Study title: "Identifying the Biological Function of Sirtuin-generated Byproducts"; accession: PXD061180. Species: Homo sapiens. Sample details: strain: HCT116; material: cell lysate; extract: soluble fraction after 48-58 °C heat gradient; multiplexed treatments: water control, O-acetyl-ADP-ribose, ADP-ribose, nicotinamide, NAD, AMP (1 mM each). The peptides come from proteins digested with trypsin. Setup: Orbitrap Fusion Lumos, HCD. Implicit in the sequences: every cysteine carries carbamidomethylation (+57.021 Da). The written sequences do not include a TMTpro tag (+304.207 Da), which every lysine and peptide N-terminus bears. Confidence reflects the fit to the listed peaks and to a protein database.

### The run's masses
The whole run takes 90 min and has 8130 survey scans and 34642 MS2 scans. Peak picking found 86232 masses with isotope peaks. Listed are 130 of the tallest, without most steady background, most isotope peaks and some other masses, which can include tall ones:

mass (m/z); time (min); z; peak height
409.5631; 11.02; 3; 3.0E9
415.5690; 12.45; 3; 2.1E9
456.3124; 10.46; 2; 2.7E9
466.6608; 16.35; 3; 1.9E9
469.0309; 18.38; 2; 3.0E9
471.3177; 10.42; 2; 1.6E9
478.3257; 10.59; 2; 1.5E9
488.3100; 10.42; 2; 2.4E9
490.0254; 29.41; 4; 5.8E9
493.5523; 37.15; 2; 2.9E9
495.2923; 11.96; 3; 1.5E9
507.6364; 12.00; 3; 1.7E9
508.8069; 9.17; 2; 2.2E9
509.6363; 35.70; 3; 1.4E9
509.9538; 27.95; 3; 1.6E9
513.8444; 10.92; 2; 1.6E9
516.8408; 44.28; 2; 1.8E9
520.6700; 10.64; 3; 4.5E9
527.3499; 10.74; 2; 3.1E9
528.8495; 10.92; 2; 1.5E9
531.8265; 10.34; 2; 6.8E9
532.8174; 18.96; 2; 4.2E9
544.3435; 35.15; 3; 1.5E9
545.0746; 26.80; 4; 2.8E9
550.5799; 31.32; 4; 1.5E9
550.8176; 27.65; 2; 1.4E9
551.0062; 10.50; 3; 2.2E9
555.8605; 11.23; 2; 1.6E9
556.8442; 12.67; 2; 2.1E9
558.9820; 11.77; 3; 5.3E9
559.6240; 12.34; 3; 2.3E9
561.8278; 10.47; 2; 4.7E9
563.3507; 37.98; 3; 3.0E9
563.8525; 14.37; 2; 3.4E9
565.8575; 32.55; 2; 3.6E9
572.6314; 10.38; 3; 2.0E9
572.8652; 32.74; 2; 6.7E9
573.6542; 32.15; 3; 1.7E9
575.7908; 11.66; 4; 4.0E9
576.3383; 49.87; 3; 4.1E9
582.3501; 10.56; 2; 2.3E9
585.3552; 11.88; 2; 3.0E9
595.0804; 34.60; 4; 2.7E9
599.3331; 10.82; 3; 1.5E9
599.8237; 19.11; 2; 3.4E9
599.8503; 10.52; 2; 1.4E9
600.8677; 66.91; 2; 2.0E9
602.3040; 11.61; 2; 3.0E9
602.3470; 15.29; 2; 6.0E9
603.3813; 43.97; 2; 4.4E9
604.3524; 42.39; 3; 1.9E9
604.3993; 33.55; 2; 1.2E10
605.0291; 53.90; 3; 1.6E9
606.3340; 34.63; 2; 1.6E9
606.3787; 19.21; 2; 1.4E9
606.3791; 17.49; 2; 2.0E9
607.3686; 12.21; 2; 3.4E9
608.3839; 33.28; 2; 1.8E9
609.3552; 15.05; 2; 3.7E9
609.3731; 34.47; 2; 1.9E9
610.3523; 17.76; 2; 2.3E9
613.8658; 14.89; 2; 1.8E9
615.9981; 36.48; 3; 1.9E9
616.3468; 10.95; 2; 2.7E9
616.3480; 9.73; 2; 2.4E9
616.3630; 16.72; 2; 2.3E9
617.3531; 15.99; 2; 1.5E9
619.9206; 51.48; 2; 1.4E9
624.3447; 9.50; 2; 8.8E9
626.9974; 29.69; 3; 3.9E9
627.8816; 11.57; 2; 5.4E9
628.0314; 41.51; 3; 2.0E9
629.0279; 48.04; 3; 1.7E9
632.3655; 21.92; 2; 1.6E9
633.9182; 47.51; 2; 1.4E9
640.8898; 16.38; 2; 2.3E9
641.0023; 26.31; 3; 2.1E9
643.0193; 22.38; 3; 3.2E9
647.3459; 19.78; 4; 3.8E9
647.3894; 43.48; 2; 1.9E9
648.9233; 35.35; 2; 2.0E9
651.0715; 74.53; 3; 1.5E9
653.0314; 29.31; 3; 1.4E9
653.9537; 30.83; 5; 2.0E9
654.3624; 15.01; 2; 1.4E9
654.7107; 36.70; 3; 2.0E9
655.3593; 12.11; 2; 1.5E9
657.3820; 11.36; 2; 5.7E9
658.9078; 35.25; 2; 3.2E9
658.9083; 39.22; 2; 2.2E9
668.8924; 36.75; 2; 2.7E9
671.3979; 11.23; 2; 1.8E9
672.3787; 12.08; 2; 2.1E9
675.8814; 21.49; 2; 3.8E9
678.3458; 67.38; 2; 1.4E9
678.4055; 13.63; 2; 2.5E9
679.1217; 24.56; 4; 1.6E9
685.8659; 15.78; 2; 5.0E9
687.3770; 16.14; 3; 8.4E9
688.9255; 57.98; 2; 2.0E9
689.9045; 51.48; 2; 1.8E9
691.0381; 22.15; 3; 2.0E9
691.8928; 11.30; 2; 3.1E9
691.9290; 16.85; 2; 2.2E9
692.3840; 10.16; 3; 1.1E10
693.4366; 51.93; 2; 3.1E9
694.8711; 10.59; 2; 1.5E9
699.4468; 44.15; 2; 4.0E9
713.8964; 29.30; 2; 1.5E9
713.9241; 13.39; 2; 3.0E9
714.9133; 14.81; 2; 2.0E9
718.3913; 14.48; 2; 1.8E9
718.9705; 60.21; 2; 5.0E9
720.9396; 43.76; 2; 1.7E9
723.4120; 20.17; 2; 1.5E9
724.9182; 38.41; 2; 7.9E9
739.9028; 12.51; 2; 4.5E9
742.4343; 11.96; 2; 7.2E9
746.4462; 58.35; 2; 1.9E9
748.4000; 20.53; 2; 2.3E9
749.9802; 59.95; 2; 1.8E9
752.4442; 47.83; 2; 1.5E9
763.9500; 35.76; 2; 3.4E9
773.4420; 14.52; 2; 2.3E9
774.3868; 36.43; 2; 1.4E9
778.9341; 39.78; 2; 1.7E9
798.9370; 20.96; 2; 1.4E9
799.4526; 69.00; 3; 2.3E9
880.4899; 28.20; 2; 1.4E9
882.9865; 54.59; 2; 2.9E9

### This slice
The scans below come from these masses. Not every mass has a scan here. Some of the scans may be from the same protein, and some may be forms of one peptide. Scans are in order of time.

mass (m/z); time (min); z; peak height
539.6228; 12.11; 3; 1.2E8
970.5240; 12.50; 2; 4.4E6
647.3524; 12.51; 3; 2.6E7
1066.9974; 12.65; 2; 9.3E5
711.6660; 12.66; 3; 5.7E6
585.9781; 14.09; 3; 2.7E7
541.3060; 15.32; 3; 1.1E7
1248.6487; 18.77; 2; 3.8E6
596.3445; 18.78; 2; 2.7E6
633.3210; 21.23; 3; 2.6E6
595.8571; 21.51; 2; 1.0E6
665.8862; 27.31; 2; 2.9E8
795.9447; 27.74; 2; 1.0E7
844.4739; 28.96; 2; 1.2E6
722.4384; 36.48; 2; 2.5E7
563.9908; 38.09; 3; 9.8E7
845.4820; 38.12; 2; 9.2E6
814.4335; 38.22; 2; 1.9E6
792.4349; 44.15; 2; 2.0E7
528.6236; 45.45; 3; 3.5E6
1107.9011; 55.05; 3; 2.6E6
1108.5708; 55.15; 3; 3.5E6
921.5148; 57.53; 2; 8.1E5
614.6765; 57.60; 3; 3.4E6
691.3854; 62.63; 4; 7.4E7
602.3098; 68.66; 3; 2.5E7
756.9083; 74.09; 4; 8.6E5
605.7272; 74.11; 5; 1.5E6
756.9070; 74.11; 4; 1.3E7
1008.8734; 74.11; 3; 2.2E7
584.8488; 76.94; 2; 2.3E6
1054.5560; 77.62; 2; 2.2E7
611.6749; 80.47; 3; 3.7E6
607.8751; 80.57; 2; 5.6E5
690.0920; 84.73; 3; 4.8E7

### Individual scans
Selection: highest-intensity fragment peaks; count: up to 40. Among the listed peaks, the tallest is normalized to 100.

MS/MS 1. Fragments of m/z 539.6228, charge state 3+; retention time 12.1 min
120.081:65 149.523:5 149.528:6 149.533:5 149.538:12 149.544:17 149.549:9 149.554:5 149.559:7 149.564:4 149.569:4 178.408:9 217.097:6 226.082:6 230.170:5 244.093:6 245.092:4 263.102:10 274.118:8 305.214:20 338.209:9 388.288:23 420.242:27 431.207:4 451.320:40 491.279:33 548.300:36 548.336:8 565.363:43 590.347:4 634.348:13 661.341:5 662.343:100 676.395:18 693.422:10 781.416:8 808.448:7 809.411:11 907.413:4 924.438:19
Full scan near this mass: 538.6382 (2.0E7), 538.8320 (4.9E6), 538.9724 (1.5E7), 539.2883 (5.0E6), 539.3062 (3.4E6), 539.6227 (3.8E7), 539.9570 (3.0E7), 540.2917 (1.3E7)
Call: DAGNFDQNK (99%)
Fragment assignments:
662.343  b4
120.081  imm(F)
565.363  y2
451.320  y1
548.300  b3
491.279  b2
420.242  b1
305.214  cleaved tag
924.438  b6
676.395  y3-NH3
634.348  a4
809.411  b5
693.422  y3
263.102  internal-FD
548.336  y2-NH3
781.416  a5
808.448  y4
244.093  internal-DQ
907.413  b6-NH3

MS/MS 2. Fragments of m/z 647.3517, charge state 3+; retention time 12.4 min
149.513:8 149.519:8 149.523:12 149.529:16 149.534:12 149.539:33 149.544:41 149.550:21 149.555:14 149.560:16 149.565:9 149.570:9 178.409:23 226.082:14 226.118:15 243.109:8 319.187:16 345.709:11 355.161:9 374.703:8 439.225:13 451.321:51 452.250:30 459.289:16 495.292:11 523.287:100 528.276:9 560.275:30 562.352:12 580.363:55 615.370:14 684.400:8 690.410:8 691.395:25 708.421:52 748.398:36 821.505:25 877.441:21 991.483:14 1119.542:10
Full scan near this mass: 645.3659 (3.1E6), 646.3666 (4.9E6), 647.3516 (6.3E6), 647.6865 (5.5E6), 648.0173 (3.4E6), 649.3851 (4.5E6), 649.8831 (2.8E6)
Call: M[+15.9949]APQENQLQEK (99%)
Fragment assignments:
523.287  b2
580.363  y2
708.421  y3
451.321  y1
748.398  b4
452.250  b1
691.395  y3-NH3
821.505  y4
877.441  b5
459.289  b2-CH4SO
226.118  internal-PQ
991.483  b6
562.352  y2-H2O
345.709  y3-H2O^2
495.292  a2
1119.542  b7
355.161  internal-PQE
690.410  y3-H2O
684.400  b4-CH4SO
243.109  internal-NQ

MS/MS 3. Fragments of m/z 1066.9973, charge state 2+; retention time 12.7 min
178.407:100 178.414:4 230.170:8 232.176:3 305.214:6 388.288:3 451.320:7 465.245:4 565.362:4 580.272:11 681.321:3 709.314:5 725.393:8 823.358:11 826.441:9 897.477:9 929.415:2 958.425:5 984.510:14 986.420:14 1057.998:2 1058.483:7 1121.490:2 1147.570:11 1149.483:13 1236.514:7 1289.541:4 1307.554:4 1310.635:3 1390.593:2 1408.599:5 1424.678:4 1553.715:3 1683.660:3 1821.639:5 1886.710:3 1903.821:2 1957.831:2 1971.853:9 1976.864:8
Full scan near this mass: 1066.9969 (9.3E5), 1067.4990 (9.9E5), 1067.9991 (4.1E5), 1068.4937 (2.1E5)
Call: CDENYYSATCNK (99%)
Fragment assignments:
986.420  b5
984.510  y6
1149.483  b6
580.272  b2
1147.570  y7
823.358  b4
826.441  y4
897.477  y5
725.393  y3
1058.483  precursor-NH3^2
1236.514  b7
451.320  y1
305.214  cleaved tag
709.314  b3
1408.599  b9
958.425  a5
1289.541  b8-H2O
465.245  b1
565.362  y2
1307.554  b8
1424.678  y9
1553.715  y10
1310.635  y8
681.321  a3
1121.490  a6
1390.593  b9-H2O
1057.998  precursor-H2O^2

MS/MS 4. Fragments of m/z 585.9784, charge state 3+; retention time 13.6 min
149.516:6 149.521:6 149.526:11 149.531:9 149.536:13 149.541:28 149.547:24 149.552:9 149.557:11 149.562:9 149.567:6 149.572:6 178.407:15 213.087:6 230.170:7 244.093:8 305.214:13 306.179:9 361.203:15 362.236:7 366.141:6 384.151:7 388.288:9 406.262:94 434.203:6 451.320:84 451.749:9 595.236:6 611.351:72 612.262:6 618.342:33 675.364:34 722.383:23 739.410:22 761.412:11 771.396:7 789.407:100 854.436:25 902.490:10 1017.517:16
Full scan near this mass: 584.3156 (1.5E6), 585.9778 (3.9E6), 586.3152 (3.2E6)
Call: TPDGNLDQCK (99%)
Fragment assignments:
789.407  b5
406.262  b1
451.320  y1
611.351  y2
675.364  b4
618.342  b3
854.436  y4
722.383  y3-NH3
739.410  y3
1017.517  b7
305.214  cleaved tag
761.412  a5
902.490  b6
306.179  y2^2
244.093  internal-DQ
771.396  b5-H2O
384.151  internal-PDGN
612.262  internal-PDGNLD
213.087  internal-PD

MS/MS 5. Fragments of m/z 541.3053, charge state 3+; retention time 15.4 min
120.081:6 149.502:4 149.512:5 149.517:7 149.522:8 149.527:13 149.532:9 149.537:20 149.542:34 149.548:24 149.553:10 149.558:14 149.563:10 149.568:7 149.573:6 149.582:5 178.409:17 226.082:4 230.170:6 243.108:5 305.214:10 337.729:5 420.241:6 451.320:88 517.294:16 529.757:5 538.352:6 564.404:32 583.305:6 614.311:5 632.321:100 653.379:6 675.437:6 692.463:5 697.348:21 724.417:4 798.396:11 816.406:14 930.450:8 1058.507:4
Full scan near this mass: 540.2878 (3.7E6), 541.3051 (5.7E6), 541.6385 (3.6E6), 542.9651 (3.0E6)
Call: PDDPSNQIK (99%)
Fragment assignments:
632.321  b3
451.320  y1
564.404  y2
517.294  b2
816.406  b5
798.396  b5-H2O
305.214  cleaved tag
930.450  b6
675.437  y3-NH3
692.463  y3
614.311  b3-H2O
243.108  internal-NQ
1058.507  b7

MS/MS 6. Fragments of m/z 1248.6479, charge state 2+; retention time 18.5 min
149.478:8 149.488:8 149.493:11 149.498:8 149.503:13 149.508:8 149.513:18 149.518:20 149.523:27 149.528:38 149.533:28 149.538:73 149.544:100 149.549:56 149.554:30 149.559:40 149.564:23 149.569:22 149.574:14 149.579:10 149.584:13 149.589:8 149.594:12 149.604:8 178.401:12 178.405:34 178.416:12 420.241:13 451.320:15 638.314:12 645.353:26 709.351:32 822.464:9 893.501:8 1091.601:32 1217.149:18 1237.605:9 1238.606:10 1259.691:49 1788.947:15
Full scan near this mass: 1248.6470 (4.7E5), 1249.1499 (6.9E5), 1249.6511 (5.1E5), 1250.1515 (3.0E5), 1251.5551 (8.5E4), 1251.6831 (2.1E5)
Call: DM[+15.9949]AAPGTSSVPAPTAGNAEK (90%)
Fragment assignments:
1259.691  y10
709.351  b4
1091.601  y8
645.353  b4-CH4SO
451.320  y1
420.241  b1
638.314  b3
1238.606  b10+i
822.464  y5
1237.605  b10
893.501  y6

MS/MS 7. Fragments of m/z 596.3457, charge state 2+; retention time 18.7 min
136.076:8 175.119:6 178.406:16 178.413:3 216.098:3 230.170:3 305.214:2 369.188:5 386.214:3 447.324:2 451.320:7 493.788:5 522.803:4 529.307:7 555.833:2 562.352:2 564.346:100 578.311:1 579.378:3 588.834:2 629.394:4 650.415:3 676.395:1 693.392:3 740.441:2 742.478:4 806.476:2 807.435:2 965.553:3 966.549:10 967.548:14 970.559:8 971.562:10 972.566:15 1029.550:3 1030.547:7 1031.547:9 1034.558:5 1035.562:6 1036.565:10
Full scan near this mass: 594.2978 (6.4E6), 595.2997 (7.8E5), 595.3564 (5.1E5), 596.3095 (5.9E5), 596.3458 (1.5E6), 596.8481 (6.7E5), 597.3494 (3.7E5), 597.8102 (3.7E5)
Call: M[+15.9949]LQIPNR (90%)
Fragment assignments:
564.346  precursor-CH4SO^2
175.119  y1
369.188  y3-NH3
742.478  b4-CH4SO
629.394  b3-CH4SO
386.214  y3
693.392  b3
740.441  y6
806.476  b4
305.214  cleaved tag

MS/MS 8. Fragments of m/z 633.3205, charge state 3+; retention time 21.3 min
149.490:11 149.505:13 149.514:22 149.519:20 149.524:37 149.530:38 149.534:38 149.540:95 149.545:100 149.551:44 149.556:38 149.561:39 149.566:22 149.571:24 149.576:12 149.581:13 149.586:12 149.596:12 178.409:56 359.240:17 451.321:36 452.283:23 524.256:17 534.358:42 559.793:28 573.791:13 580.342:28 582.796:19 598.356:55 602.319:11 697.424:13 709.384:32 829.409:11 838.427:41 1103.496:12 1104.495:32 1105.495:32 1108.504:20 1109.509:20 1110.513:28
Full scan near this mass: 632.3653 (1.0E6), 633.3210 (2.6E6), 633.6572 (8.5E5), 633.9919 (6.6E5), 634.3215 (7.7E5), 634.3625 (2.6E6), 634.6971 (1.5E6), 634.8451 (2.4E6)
Call: FQEEM[+15.9949]DTVM[+15.9949]K (99%)
Fragment assignments:
598.356  y2
534.358  y2-CH4SO
838.427  b4
451.321  y1
709.384  b3
580.342  b2
452.283  b1
697.424  y3

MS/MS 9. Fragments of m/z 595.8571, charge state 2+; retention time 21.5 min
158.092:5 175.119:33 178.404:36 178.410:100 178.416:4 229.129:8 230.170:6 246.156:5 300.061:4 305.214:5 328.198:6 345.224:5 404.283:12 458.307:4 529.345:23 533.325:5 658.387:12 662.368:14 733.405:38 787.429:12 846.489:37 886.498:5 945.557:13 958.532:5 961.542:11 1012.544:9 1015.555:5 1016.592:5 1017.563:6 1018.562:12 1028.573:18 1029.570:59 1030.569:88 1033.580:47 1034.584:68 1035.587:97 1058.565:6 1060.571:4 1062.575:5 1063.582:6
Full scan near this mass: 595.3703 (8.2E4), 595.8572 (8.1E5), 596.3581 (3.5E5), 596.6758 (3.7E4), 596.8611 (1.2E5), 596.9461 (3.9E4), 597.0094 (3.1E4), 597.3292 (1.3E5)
Call: VEEAIVAR (99%)
Fragment assignments:
733.405  b4
846.489  b5
175.119  y1
529.345  y5
662.368  b3
945.557  b6
658.387  y6
404.283  b1
787.429  y7
229.129  y2-NH3
328.198  y3-NH3
345.224  y3
246.156  y2
1016.592  b7
158.092  y1-NH3
305.214  cleaved tag
533.325  b2
458.307  y4

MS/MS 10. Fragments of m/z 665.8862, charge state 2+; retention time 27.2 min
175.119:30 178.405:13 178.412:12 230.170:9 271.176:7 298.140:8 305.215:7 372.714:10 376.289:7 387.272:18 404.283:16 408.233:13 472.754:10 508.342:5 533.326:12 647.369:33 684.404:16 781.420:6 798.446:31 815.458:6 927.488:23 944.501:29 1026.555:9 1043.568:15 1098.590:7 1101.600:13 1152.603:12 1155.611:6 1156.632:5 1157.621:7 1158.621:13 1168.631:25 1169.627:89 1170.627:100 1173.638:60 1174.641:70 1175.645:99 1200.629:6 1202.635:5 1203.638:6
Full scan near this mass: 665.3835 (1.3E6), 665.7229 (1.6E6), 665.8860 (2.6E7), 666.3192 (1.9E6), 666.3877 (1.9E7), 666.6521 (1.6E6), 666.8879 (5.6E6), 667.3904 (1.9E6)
Call: VENPAEVIR (99%)
Fragment assignments:
647.369  b3
798.446  y7
175.119  y1
944.501  b6
927.488  y8
387.272  y3
684.404  y6
404.283  b1
1043.568  b7
533.326  b2
298.140  internal-PAE
271.176  y2-NH3
305.215  cleaved tag
376.289  a1
815.458  b5
781.420  y7-NH3

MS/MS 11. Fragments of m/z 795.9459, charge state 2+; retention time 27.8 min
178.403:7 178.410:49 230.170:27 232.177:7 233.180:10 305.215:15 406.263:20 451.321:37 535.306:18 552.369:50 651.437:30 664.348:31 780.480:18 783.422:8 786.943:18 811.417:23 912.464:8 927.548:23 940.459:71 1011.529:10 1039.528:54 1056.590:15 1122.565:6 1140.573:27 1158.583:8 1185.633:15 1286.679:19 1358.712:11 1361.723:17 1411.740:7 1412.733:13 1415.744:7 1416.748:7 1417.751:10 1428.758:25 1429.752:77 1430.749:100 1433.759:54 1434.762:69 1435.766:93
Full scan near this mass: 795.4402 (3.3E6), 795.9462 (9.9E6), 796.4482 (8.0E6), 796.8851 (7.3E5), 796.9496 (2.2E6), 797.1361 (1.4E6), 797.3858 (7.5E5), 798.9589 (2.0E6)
Call: TEEFEVTK (99%)
Fragment assignments:
940.459  b5
1039.528  b6
552.369  y2
451.321  y1
664.348  b3
651.437  y3
1140.573  b7
927.548  y5
811.417  b4
406.263  b1
780.480  y4
535.306  b2
786.943  precursor-H2O^2
1056.590  y6
305.215  cleaved tag
1185.633  y7
1011.529  a6
912.464  a5
783.422  a4
1122.565  b7-H2O

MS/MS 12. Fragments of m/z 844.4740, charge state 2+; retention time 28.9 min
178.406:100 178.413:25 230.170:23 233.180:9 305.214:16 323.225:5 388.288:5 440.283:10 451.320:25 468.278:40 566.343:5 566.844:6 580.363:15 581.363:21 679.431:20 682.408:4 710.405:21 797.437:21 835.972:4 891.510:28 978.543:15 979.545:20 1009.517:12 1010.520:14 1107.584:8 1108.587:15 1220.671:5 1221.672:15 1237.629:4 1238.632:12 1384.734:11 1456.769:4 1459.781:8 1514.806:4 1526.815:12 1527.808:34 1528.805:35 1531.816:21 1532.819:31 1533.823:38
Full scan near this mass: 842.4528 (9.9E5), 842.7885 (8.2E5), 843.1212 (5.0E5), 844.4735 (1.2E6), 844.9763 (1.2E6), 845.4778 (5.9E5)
Call: YIESPDVEK (99%)
Fragment assignments:
468.278  b1
891.510  y5
451.320  y1
797.437  b4
710.405  b3
581.363  b2
679.431  y3
305.214  cleaved tag
978.543  y6
580.363  y2
1108.587  b7
1010.520  b6+i
1009.517  b6
440.283  a1
1107.584  y7
1220.671  y8
682.408  a3
1237.629  b8

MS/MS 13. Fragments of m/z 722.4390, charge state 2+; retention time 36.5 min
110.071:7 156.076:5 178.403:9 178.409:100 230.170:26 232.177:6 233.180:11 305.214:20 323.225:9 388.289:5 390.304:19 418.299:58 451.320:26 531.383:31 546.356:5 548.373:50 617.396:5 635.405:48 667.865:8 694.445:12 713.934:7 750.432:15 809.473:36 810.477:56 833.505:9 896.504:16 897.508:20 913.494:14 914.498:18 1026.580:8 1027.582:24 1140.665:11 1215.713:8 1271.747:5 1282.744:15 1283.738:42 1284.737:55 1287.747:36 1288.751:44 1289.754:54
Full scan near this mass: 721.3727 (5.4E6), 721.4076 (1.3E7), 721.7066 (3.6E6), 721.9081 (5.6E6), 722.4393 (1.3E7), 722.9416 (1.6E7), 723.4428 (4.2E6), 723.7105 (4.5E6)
Call: LLYDSPK (99%)
Fragment assignments:
418.299  b1
548.373  y2
635.405  y3
809.473  b4
531.383  b2
451.320  y1
305.214  cleaved tag
390.304  a1
896.504  b5
750.432  y4
913.494  y5
694.445  b3
1026.580  y6
617.396  y3-H2O

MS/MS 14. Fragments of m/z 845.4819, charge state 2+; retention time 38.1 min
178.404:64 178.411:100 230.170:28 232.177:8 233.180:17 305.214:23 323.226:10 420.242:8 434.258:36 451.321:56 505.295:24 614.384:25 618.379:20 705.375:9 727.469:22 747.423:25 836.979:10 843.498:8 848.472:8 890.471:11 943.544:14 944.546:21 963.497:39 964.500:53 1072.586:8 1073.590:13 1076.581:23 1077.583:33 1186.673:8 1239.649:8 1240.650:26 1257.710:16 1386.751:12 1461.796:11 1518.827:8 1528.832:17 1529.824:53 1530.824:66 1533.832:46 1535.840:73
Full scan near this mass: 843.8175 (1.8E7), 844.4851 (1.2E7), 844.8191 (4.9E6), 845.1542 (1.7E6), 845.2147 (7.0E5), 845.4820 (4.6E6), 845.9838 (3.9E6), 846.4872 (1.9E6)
Call: EALETDLYK (99%)
Fragment assignments:
451.321  y1
963.497  b6
434.258  b1
614.384  y2
747.423  b4
505.295  b2
305.214  cleaved tag
1076.581  b7
727.469  y3
618.379  b3
943.544  y5
1239.649  b8
848.472  b5
1072.586  y6

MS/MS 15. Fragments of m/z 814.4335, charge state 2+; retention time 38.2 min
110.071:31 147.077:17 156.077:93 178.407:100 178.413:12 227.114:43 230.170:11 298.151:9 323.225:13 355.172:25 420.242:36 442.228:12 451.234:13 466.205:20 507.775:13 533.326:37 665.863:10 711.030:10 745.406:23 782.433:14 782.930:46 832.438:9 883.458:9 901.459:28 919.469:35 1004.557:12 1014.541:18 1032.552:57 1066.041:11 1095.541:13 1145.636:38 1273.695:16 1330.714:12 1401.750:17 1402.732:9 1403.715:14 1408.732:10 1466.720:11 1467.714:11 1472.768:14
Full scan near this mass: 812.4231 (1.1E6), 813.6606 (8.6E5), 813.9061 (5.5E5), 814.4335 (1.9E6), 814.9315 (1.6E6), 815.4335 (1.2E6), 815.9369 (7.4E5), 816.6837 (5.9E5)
Call: DLPDSSLIQGAAH (99%)
Fragment assignments:
156.077  y1
1032.552  b7
227.114  y2
1145.636  b8
533.326  b2
420.242  b1
919.469  b6
110.071  imm(H)
901.459  b6-H2O
355.172  y4
745.406  b4
466.205  y5-NH3
1014.541  b7-H2O
1401.750  b11
1273.695  b9
1095.541  y11
1330.714  b10
1004.557  a7
883.458  y9
298.151  y3
832.438  b5

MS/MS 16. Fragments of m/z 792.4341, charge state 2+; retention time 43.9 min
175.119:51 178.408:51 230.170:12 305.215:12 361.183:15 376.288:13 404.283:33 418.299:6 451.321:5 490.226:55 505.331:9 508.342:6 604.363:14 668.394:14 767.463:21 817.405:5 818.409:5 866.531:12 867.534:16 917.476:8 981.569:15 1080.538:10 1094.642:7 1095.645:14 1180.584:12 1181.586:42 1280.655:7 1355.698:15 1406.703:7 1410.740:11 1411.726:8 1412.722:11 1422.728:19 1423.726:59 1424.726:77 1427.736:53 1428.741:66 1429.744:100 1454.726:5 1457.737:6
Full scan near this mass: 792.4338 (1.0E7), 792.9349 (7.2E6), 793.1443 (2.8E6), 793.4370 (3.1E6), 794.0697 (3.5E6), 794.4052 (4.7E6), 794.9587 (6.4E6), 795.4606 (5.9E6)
Call: VTYVVLDEADR (99%)
Fragment assignments:
490.226  y4
175.119  y1
404.283  b1
767.463  b4
361.183  y3
668.394  b3
376.288  a1
305.215  cleaved tag
1180.584  y10
866.531  b5
505.331  b2
1094.642  b7
817.405  y7
818.409  y7+i

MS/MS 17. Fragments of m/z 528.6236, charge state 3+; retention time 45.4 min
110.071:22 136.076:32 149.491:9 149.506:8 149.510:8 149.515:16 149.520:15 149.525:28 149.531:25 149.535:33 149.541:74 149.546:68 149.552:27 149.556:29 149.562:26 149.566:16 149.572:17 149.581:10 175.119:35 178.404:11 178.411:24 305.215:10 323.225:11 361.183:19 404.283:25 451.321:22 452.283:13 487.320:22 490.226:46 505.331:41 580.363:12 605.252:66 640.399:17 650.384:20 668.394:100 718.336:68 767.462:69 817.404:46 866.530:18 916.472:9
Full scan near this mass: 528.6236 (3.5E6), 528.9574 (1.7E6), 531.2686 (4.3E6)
The same neutral mass as scan 16, in a different charge state, but 2 min later. Shared peaks include that scan's b2, b3, b4, b5, y1, y3, y4 and y7.
Call: VTYVVLDEADR (99%)
Fragment assignments:
668.394  b3
767.462  b4
718.336  y6
605.252  y5
817.404  y7
490.226  y4
505.331  b2
175.119  y1
136.076  imm(Y)
404.283  b1
487.320  b2-H2O
650.384  b3-H2O
361.183  y3
866.530  b5
640.399  a3
305.215  cleaved tag
916.472  y8

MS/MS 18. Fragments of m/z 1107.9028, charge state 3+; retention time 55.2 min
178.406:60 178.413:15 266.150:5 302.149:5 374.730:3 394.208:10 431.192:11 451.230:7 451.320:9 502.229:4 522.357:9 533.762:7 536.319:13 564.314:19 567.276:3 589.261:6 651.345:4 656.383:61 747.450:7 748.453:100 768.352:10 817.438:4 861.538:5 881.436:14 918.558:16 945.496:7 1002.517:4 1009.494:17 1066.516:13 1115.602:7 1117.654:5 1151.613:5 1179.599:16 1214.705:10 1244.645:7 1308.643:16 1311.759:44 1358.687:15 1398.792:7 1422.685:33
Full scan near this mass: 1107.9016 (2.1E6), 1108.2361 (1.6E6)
Call: M[+15.9949]DSNIQGIENPGFEASPPAQGIPEAK (99%)
Fragment assignments:
748.453  y4
656.383  y10^2
1311.759  y10
1422.685  b10
564.314  internal-PPAQGI
1009.494  b6
1179.599  b8
918.558  y6
1308.643  b9
1358.687  b10-CH4SO
881.436  b5
1066.516  b7
431.192  internal-PGFE
768.352  b4
394.208  internal-PPAQ
1214.705  y9
522.357  y2
451.320  y1
451.230  internal-PPAQG
1115.602  b8-CH4SO
945.496  b6-CH4SO
1244.645  b9-CH4SO
1398.792  y11
589.261  internal-PGFEAS
266.150  internal-PPA
302.149  internal-PGF
1117.654  y8
861.538  y5
1151.613  a8
502.229  internal-PGFEA
817.438  b5-CH4SO
1002.517  b7-CH4SO
374.730  y4^2
567.276  b2

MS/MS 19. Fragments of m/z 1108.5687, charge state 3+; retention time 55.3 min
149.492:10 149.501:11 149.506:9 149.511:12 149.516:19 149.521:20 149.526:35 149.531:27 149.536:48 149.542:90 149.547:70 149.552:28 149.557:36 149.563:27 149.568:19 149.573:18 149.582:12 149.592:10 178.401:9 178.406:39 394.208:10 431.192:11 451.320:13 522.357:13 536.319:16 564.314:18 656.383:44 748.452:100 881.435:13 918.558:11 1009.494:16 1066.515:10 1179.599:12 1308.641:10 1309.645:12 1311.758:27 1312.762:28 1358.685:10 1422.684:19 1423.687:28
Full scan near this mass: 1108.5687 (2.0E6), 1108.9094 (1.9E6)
Call: M[+15.9949]DSNIQGIENPGFEASPPAQGIPEAK as its M+2 isotope (85%)
Fragment assignments:
748.452  y4
656.383  y10^2
1312.762  y10+i
1423.687  b10+i
1311.758  y10
1422.684  b10
564.314  internal-PPAQGI
1009.494  b6
451.320  y1
522.357  y2
881.435  b5
1179.599  b8
1309.645  b9+i
431.192  internal-PGFE
918.558  y6
1358.685  b10-CH4SO
1066.515  b7
394.208  internal-PPAQ
1308.641  b9

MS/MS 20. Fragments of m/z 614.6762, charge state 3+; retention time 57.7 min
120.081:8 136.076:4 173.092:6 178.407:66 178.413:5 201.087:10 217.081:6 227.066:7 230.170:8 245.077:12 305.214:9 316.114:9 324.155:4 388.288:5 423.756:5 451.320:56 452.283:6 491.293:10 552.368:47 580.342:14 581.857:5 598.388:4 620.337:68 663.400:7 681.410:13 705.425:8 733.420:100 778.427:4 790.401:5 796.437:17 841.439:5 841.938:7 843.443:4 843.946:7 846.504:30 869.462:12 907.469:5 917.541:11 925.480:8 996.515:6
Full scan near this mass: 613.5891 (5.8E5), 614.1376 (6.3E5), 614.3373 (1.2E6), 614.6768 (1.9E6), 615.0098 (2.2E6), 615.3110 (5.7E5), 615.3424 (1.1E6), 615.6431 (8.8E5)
Call: WEIIAEDETK (99%)
Fragment assignments:
733.420  b3
620.337  b2
451.320  y1
552.368  y2
846.504  b4
796.437  y4
681.410  y3
245.077  internal-ED
917.541  b5
491.293  b1
201.087  internal-AE
305.214  cleaved tag
316.114  internal-AED
925.480  y5
705.425  a3
663.400  y3-H2O
227.066  internal-ED-H2O
173.092  internal-AE-CO
996.515  y6
217.081  internal-ED-CO
907.469  y5-H2O
778.427  y4-H2O

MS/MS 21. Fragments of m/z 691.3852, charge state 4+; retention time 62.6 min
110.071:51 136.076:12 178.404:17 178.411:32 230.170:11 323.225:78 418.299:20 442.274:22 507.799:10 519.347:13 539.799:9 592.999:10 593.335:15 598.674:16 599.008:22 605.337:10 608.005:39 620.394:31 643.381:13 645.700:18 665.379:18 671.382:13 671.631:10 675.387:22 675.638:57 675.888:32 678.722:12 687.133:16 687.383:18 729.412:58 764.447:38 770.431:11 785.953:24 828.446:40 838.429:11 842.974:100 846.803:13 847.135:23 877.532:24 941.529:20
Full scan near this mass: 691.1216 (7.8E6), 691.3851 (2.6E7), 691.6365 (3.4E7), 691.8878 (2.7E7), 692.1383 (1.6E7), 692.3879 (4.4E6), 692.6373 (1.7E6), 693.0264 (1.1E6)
Call: no peptide assigned

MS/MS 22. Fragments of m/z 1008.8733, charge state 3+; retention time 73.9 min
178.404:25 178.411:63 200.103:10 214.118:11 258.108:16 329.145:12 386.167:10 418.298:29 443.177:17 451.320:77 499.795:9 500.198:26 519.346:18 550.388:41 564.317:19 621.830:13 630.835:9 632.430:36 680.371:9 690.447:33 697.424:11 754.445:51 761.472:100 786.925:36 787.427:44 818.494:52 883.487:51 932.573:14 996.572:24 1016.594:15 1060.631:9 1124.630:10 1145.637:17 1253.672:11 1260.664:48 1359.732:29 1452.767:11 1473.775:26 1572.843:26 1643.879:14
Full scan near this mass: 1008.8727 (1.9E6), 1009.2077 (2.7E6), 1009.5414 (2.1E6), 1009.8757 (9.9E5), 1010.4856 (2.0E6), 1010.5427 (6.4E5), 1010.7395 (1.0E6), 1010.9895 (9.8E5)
Call: ITLEGPTEDVNVAQEQIEGM[+15.9949]VK (99%)
Fragment assignments:
761.472  b4
451.320  y1
818.494  b5
883.487  y5
754.445  y4
1260.664  b9
550.388  y2
632.430  b3
690.447  y4-CH4SO
1359.732  b10
418.298  b1
1572.843  b12
1473.775  b11
996.572  y6
519.346  b2
1145.637  b8
443.177  internal-PTED
258.108  internal-QE
1016.594  b7
1643.879  b13
932.573  y6-CH4SO
329.145  internal-DVN
1452.767  y10
1253.672  y8
214.118  internal-VN
697.424  y3
200.103  internal-AQ
386.167  internal-QEQ
1124.630  y7
1060.631  y7-CH4SO

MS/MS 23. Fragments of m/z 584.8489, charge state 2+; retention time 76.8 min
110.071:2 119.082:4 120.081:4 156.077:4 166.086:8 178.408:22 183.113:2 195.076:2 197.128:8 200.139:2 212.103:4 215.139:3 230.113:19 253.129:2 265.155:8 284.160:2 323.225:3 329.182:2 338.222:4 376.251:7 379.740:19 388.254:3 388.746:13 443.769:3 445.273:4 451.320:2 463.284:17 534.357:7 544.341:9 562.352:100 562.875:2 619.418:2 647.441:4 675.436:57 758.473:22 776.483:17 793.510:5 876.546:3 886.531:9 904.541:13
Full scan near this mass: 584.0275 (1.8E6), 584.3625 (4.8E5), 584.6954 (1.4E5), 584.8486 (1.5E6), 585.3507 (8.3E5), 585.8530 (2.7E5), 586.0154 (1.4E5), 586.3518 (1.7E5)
Call: ASVITQVF (99%)
Fragment assignments:
562.352  b3
675.436  b4
758.473  b5-H2O
230.113  internal-TQ
776.483  b5
463.284  b2
904.541  b6
544.341  b3-H2O
886.531  b6-H2O
166.086  y1
265.155  y2
197.128  internal-IT-H2O
376.251  b1
534.357  a3
212.103  internal-TQ-H2O
445.273  b2-H2O
647.441  a4
120.081  imm(F)
876.546  a6
215.139  internal-IT
329.182  internal-TQV

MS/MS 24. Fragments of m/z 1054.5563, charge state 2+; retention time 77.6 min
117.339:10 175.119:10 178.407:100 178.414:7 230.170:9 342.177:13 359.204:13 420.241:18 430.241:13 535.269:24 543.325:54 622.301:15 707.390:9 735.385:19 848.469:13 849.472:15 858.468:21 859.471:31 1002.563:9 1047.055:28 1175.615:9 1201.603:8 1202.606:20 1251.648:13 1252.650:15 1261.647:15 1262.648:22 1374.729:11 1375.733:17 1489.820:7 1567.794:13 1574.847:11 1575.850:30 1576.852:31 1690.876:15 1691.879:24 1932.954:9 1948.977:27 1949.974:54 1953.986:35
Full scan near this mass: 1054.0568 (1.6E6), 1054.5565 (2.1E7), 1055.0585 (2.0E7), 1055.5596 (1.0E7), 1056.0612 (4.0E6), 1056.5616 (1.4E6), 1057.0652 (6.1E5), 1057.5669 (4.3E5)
Call: DDSIISSLDVTDIAPSR (99%)
Fragment assignments:
543.325  y5
535.269  b2
858.468  y8
735.385  b4
420.241  b1
622.301  b3
430.241  y4
848.469  b5
342.177  y3-NH3
359.204  y3
175.119  y1
707.390  a4

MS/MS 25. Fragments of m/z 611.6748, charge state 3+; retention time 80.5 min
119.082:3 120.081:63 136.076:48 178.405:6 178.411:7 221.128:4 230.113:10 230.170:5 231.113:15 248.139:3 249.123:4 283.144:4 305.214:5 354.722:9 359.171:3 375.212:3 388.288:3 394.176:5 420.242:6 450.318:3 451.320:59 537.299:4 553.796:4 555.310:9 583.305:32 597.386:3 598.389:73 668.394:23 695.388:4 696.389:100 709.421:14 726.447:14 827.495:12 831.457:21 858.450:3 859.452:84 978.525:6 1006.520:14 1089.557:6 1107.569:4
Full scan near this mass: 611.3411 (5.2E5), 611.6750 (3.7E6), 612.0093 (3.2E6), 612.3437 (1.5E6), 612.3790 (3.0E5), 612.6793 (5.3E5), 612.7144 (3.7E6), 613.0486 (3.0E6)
Call: S[+27.9949]YLYFTQFK (90%)
Fragment assignments:
696.389  b3
859.452  b4
598.389  y2
120.081  imm(F)
451.320  y1
136.076  imm(Y)
583.305  b2
668.394  a3
831.457  a4
231.113  internal-FT-H2O
709.421  y3-NH3
1006.520  b5
726.447  y3
827.495  y4
230.113  internal-TQ
555.310  a2
420.242  b1
1089.557  b6-H2O
978.525  a5
305.214  cleaved tag
249.123  internal-FT
221.128  internal-FT-CO
1107.569  b6

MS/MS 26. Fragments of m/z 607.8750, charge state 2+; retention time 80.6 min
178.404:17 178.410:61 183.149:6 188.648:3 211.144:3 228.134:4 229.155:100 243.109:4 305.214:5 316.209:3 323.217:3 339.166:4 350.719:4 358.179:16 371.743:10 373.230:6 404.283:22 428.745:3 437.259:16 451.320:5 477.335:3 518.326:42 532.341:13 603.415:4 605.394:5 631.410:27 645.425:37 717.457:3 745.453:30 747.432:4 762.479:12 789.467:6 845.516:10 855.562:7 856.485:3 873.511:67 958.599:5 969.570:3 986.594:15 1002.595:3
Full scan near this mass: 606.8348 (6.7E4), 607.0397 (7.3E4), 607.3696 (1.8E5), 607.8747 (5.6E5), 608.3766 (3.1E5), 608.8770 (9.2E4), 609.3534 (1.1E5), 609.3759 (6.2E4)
Call: VNLNQIPL (99%)
Fragment assignments:
229.155  y2
873.511  b5
518.326  b2
745.453  b4
631.410  b3
404.283  b1
986.594  b6
845.516  a5
305.214  cleaved tag
958.599  a6
603.415  a3
228.134  internal-NL
243.109  internal-NQ
211.144  y2-H2O
856.485  b5-NH3
969.570  b6-NH3
717.457  a4

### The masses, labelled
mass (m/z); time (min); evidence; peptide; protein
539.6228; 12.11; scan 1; DAGNFDQNK; DDX46
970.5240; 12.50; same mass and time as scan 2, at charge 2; M[+15.9949]APQENQLQEK; XRCC4
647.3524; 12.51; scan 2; M[+15.9949]APQENQLQEK; XRCC4
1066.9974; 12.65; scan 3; CDENYYSATCNK; JAG2
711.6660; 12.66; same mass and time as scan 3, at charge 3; CDENYYSATCNK; JAG2
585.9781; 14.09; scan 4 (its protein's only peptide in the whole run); TPDGNLDQCK; SLC7A1 (rests on one peptide)
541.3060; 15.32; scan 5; PDDPSNQIK; HDLBP
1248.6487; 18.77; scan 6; DM[+15.9949]AAPGTSSVPAPTAGNAEK; DDX46
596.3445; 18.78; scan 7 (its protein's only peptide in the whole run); M[+15.9949]LQIPNR; MRPL17 (rests on one peptide)
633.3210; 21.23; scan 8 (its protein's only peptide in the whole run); FQEEM[+15.9949]DTVM[+15.9949]K; GNL2 (rests on one peptide)
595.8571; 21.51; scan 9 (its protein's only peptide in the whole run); VEEAIVAR; RRS1 (rests on one peptide)
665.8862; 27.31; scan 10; VENPAEVIR; XRCC4
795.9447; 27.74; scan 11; TEEFEVTK; MYDGF
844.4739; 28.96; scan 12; YIESPDVEK; TAF7
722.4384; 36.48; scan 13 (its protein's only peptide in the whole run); LLYDSPK; MAPKAPK3 (rests on one peptide)
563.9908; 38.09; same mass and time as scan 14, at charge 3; EALETDLYK; XRCC4
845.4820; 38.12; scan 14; EALETDLYK; XRCC4
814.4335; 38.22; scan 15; DLPDSSLIQGAAH; JAG2
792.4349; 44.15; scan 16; VTYVVLDEADR; DDX46
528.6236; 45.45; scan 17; VTYVVLDEADR; DDX46
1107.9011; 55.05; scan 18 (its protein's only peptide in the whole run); M[+15.9949]DSNIQGIENPGFEASPPAQGIPEAK; VSIR (rests on one peptide)
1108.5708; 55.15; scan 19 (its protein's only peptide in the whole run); M[+15.9949]DSNIQGIENPGFEASPPAQGIPEAK as its M+2 isotope; VSIR (rests on one peptide)
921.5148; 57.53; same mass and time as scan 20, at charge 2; WEIIAEDETK; TAF7
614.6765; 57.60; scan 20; WEIIAEDETK; TAF7
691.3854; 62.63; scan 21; unassigned; -
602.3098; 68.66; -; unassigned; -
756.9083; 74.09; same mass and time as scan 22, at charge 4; ITLEGPTEDVNVAQEQIEGM[+15.9949]VK; HDLBP
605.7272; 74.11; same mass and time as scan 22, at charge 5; ITLEGPTEDVNVAQEQIEGM[+15.9949]VK; HDLBP
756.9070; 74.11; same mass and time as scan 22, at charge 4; ITLEGPTEDVNVAQEQIEGM[+15.9949]VK; HDLBP
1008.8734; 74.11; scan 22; ITLEGPTEDVNVAQEQIEGM[+15.9949]VK; HDLBP
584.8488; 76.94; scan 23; ASVITQVF; HDLBP
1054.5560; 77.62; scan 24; DDSIISSLDVTDIAPSR; XRCC4
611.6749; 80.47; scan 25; S[+27.9949]YLYFTQFK; MYDGF
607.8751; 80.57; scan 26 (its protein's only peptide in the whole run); VNLNQIPL; SPRYD7 (rests on one peptide)
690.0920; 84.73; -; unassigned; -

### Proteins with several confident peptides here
- Scans 1, 6, 16 and 17: 3 peptides of Probable ATP-dependent RNA helicase DDX46 (DDX46, Q7L014). These scans cover residues 147-155, 523-533 and 829-848 of its 1031 residues.
- Scans 2, 10, 14 and 24: 4 peptides of DNA repair protein XRCC4 (XRCC4, Q13426). These scans cover residues 116-124, 170-178, 254-270 and 286-296 of its 336 residues.
- Scans 3 and 15: 2 peptides of Protein jagged-2 (JAG2, Q9Y219). These scans cover residues 198-209 and 1035-1047 of its 1238 residues.
- Scans 5, 22 and 23: 3 peptides of Vigilin (HDLBP, Q00341). These scans cover residues 73-80, 189-197 and 408-429 of its 1268 residues.
- Scans 11 and 25: 2 peptides of Myeloid-derived growth factor (MYDGF, Q969H8). These scans cover residues 101-109 and 138-145 of its 173 residues.
- Scans 12 and 20: 2 peptides of Transcription initiation factor TFIID subunit 7 (TAF7, Q15545). These scans cover residues 156-164 and 181-190 of its 349 residues.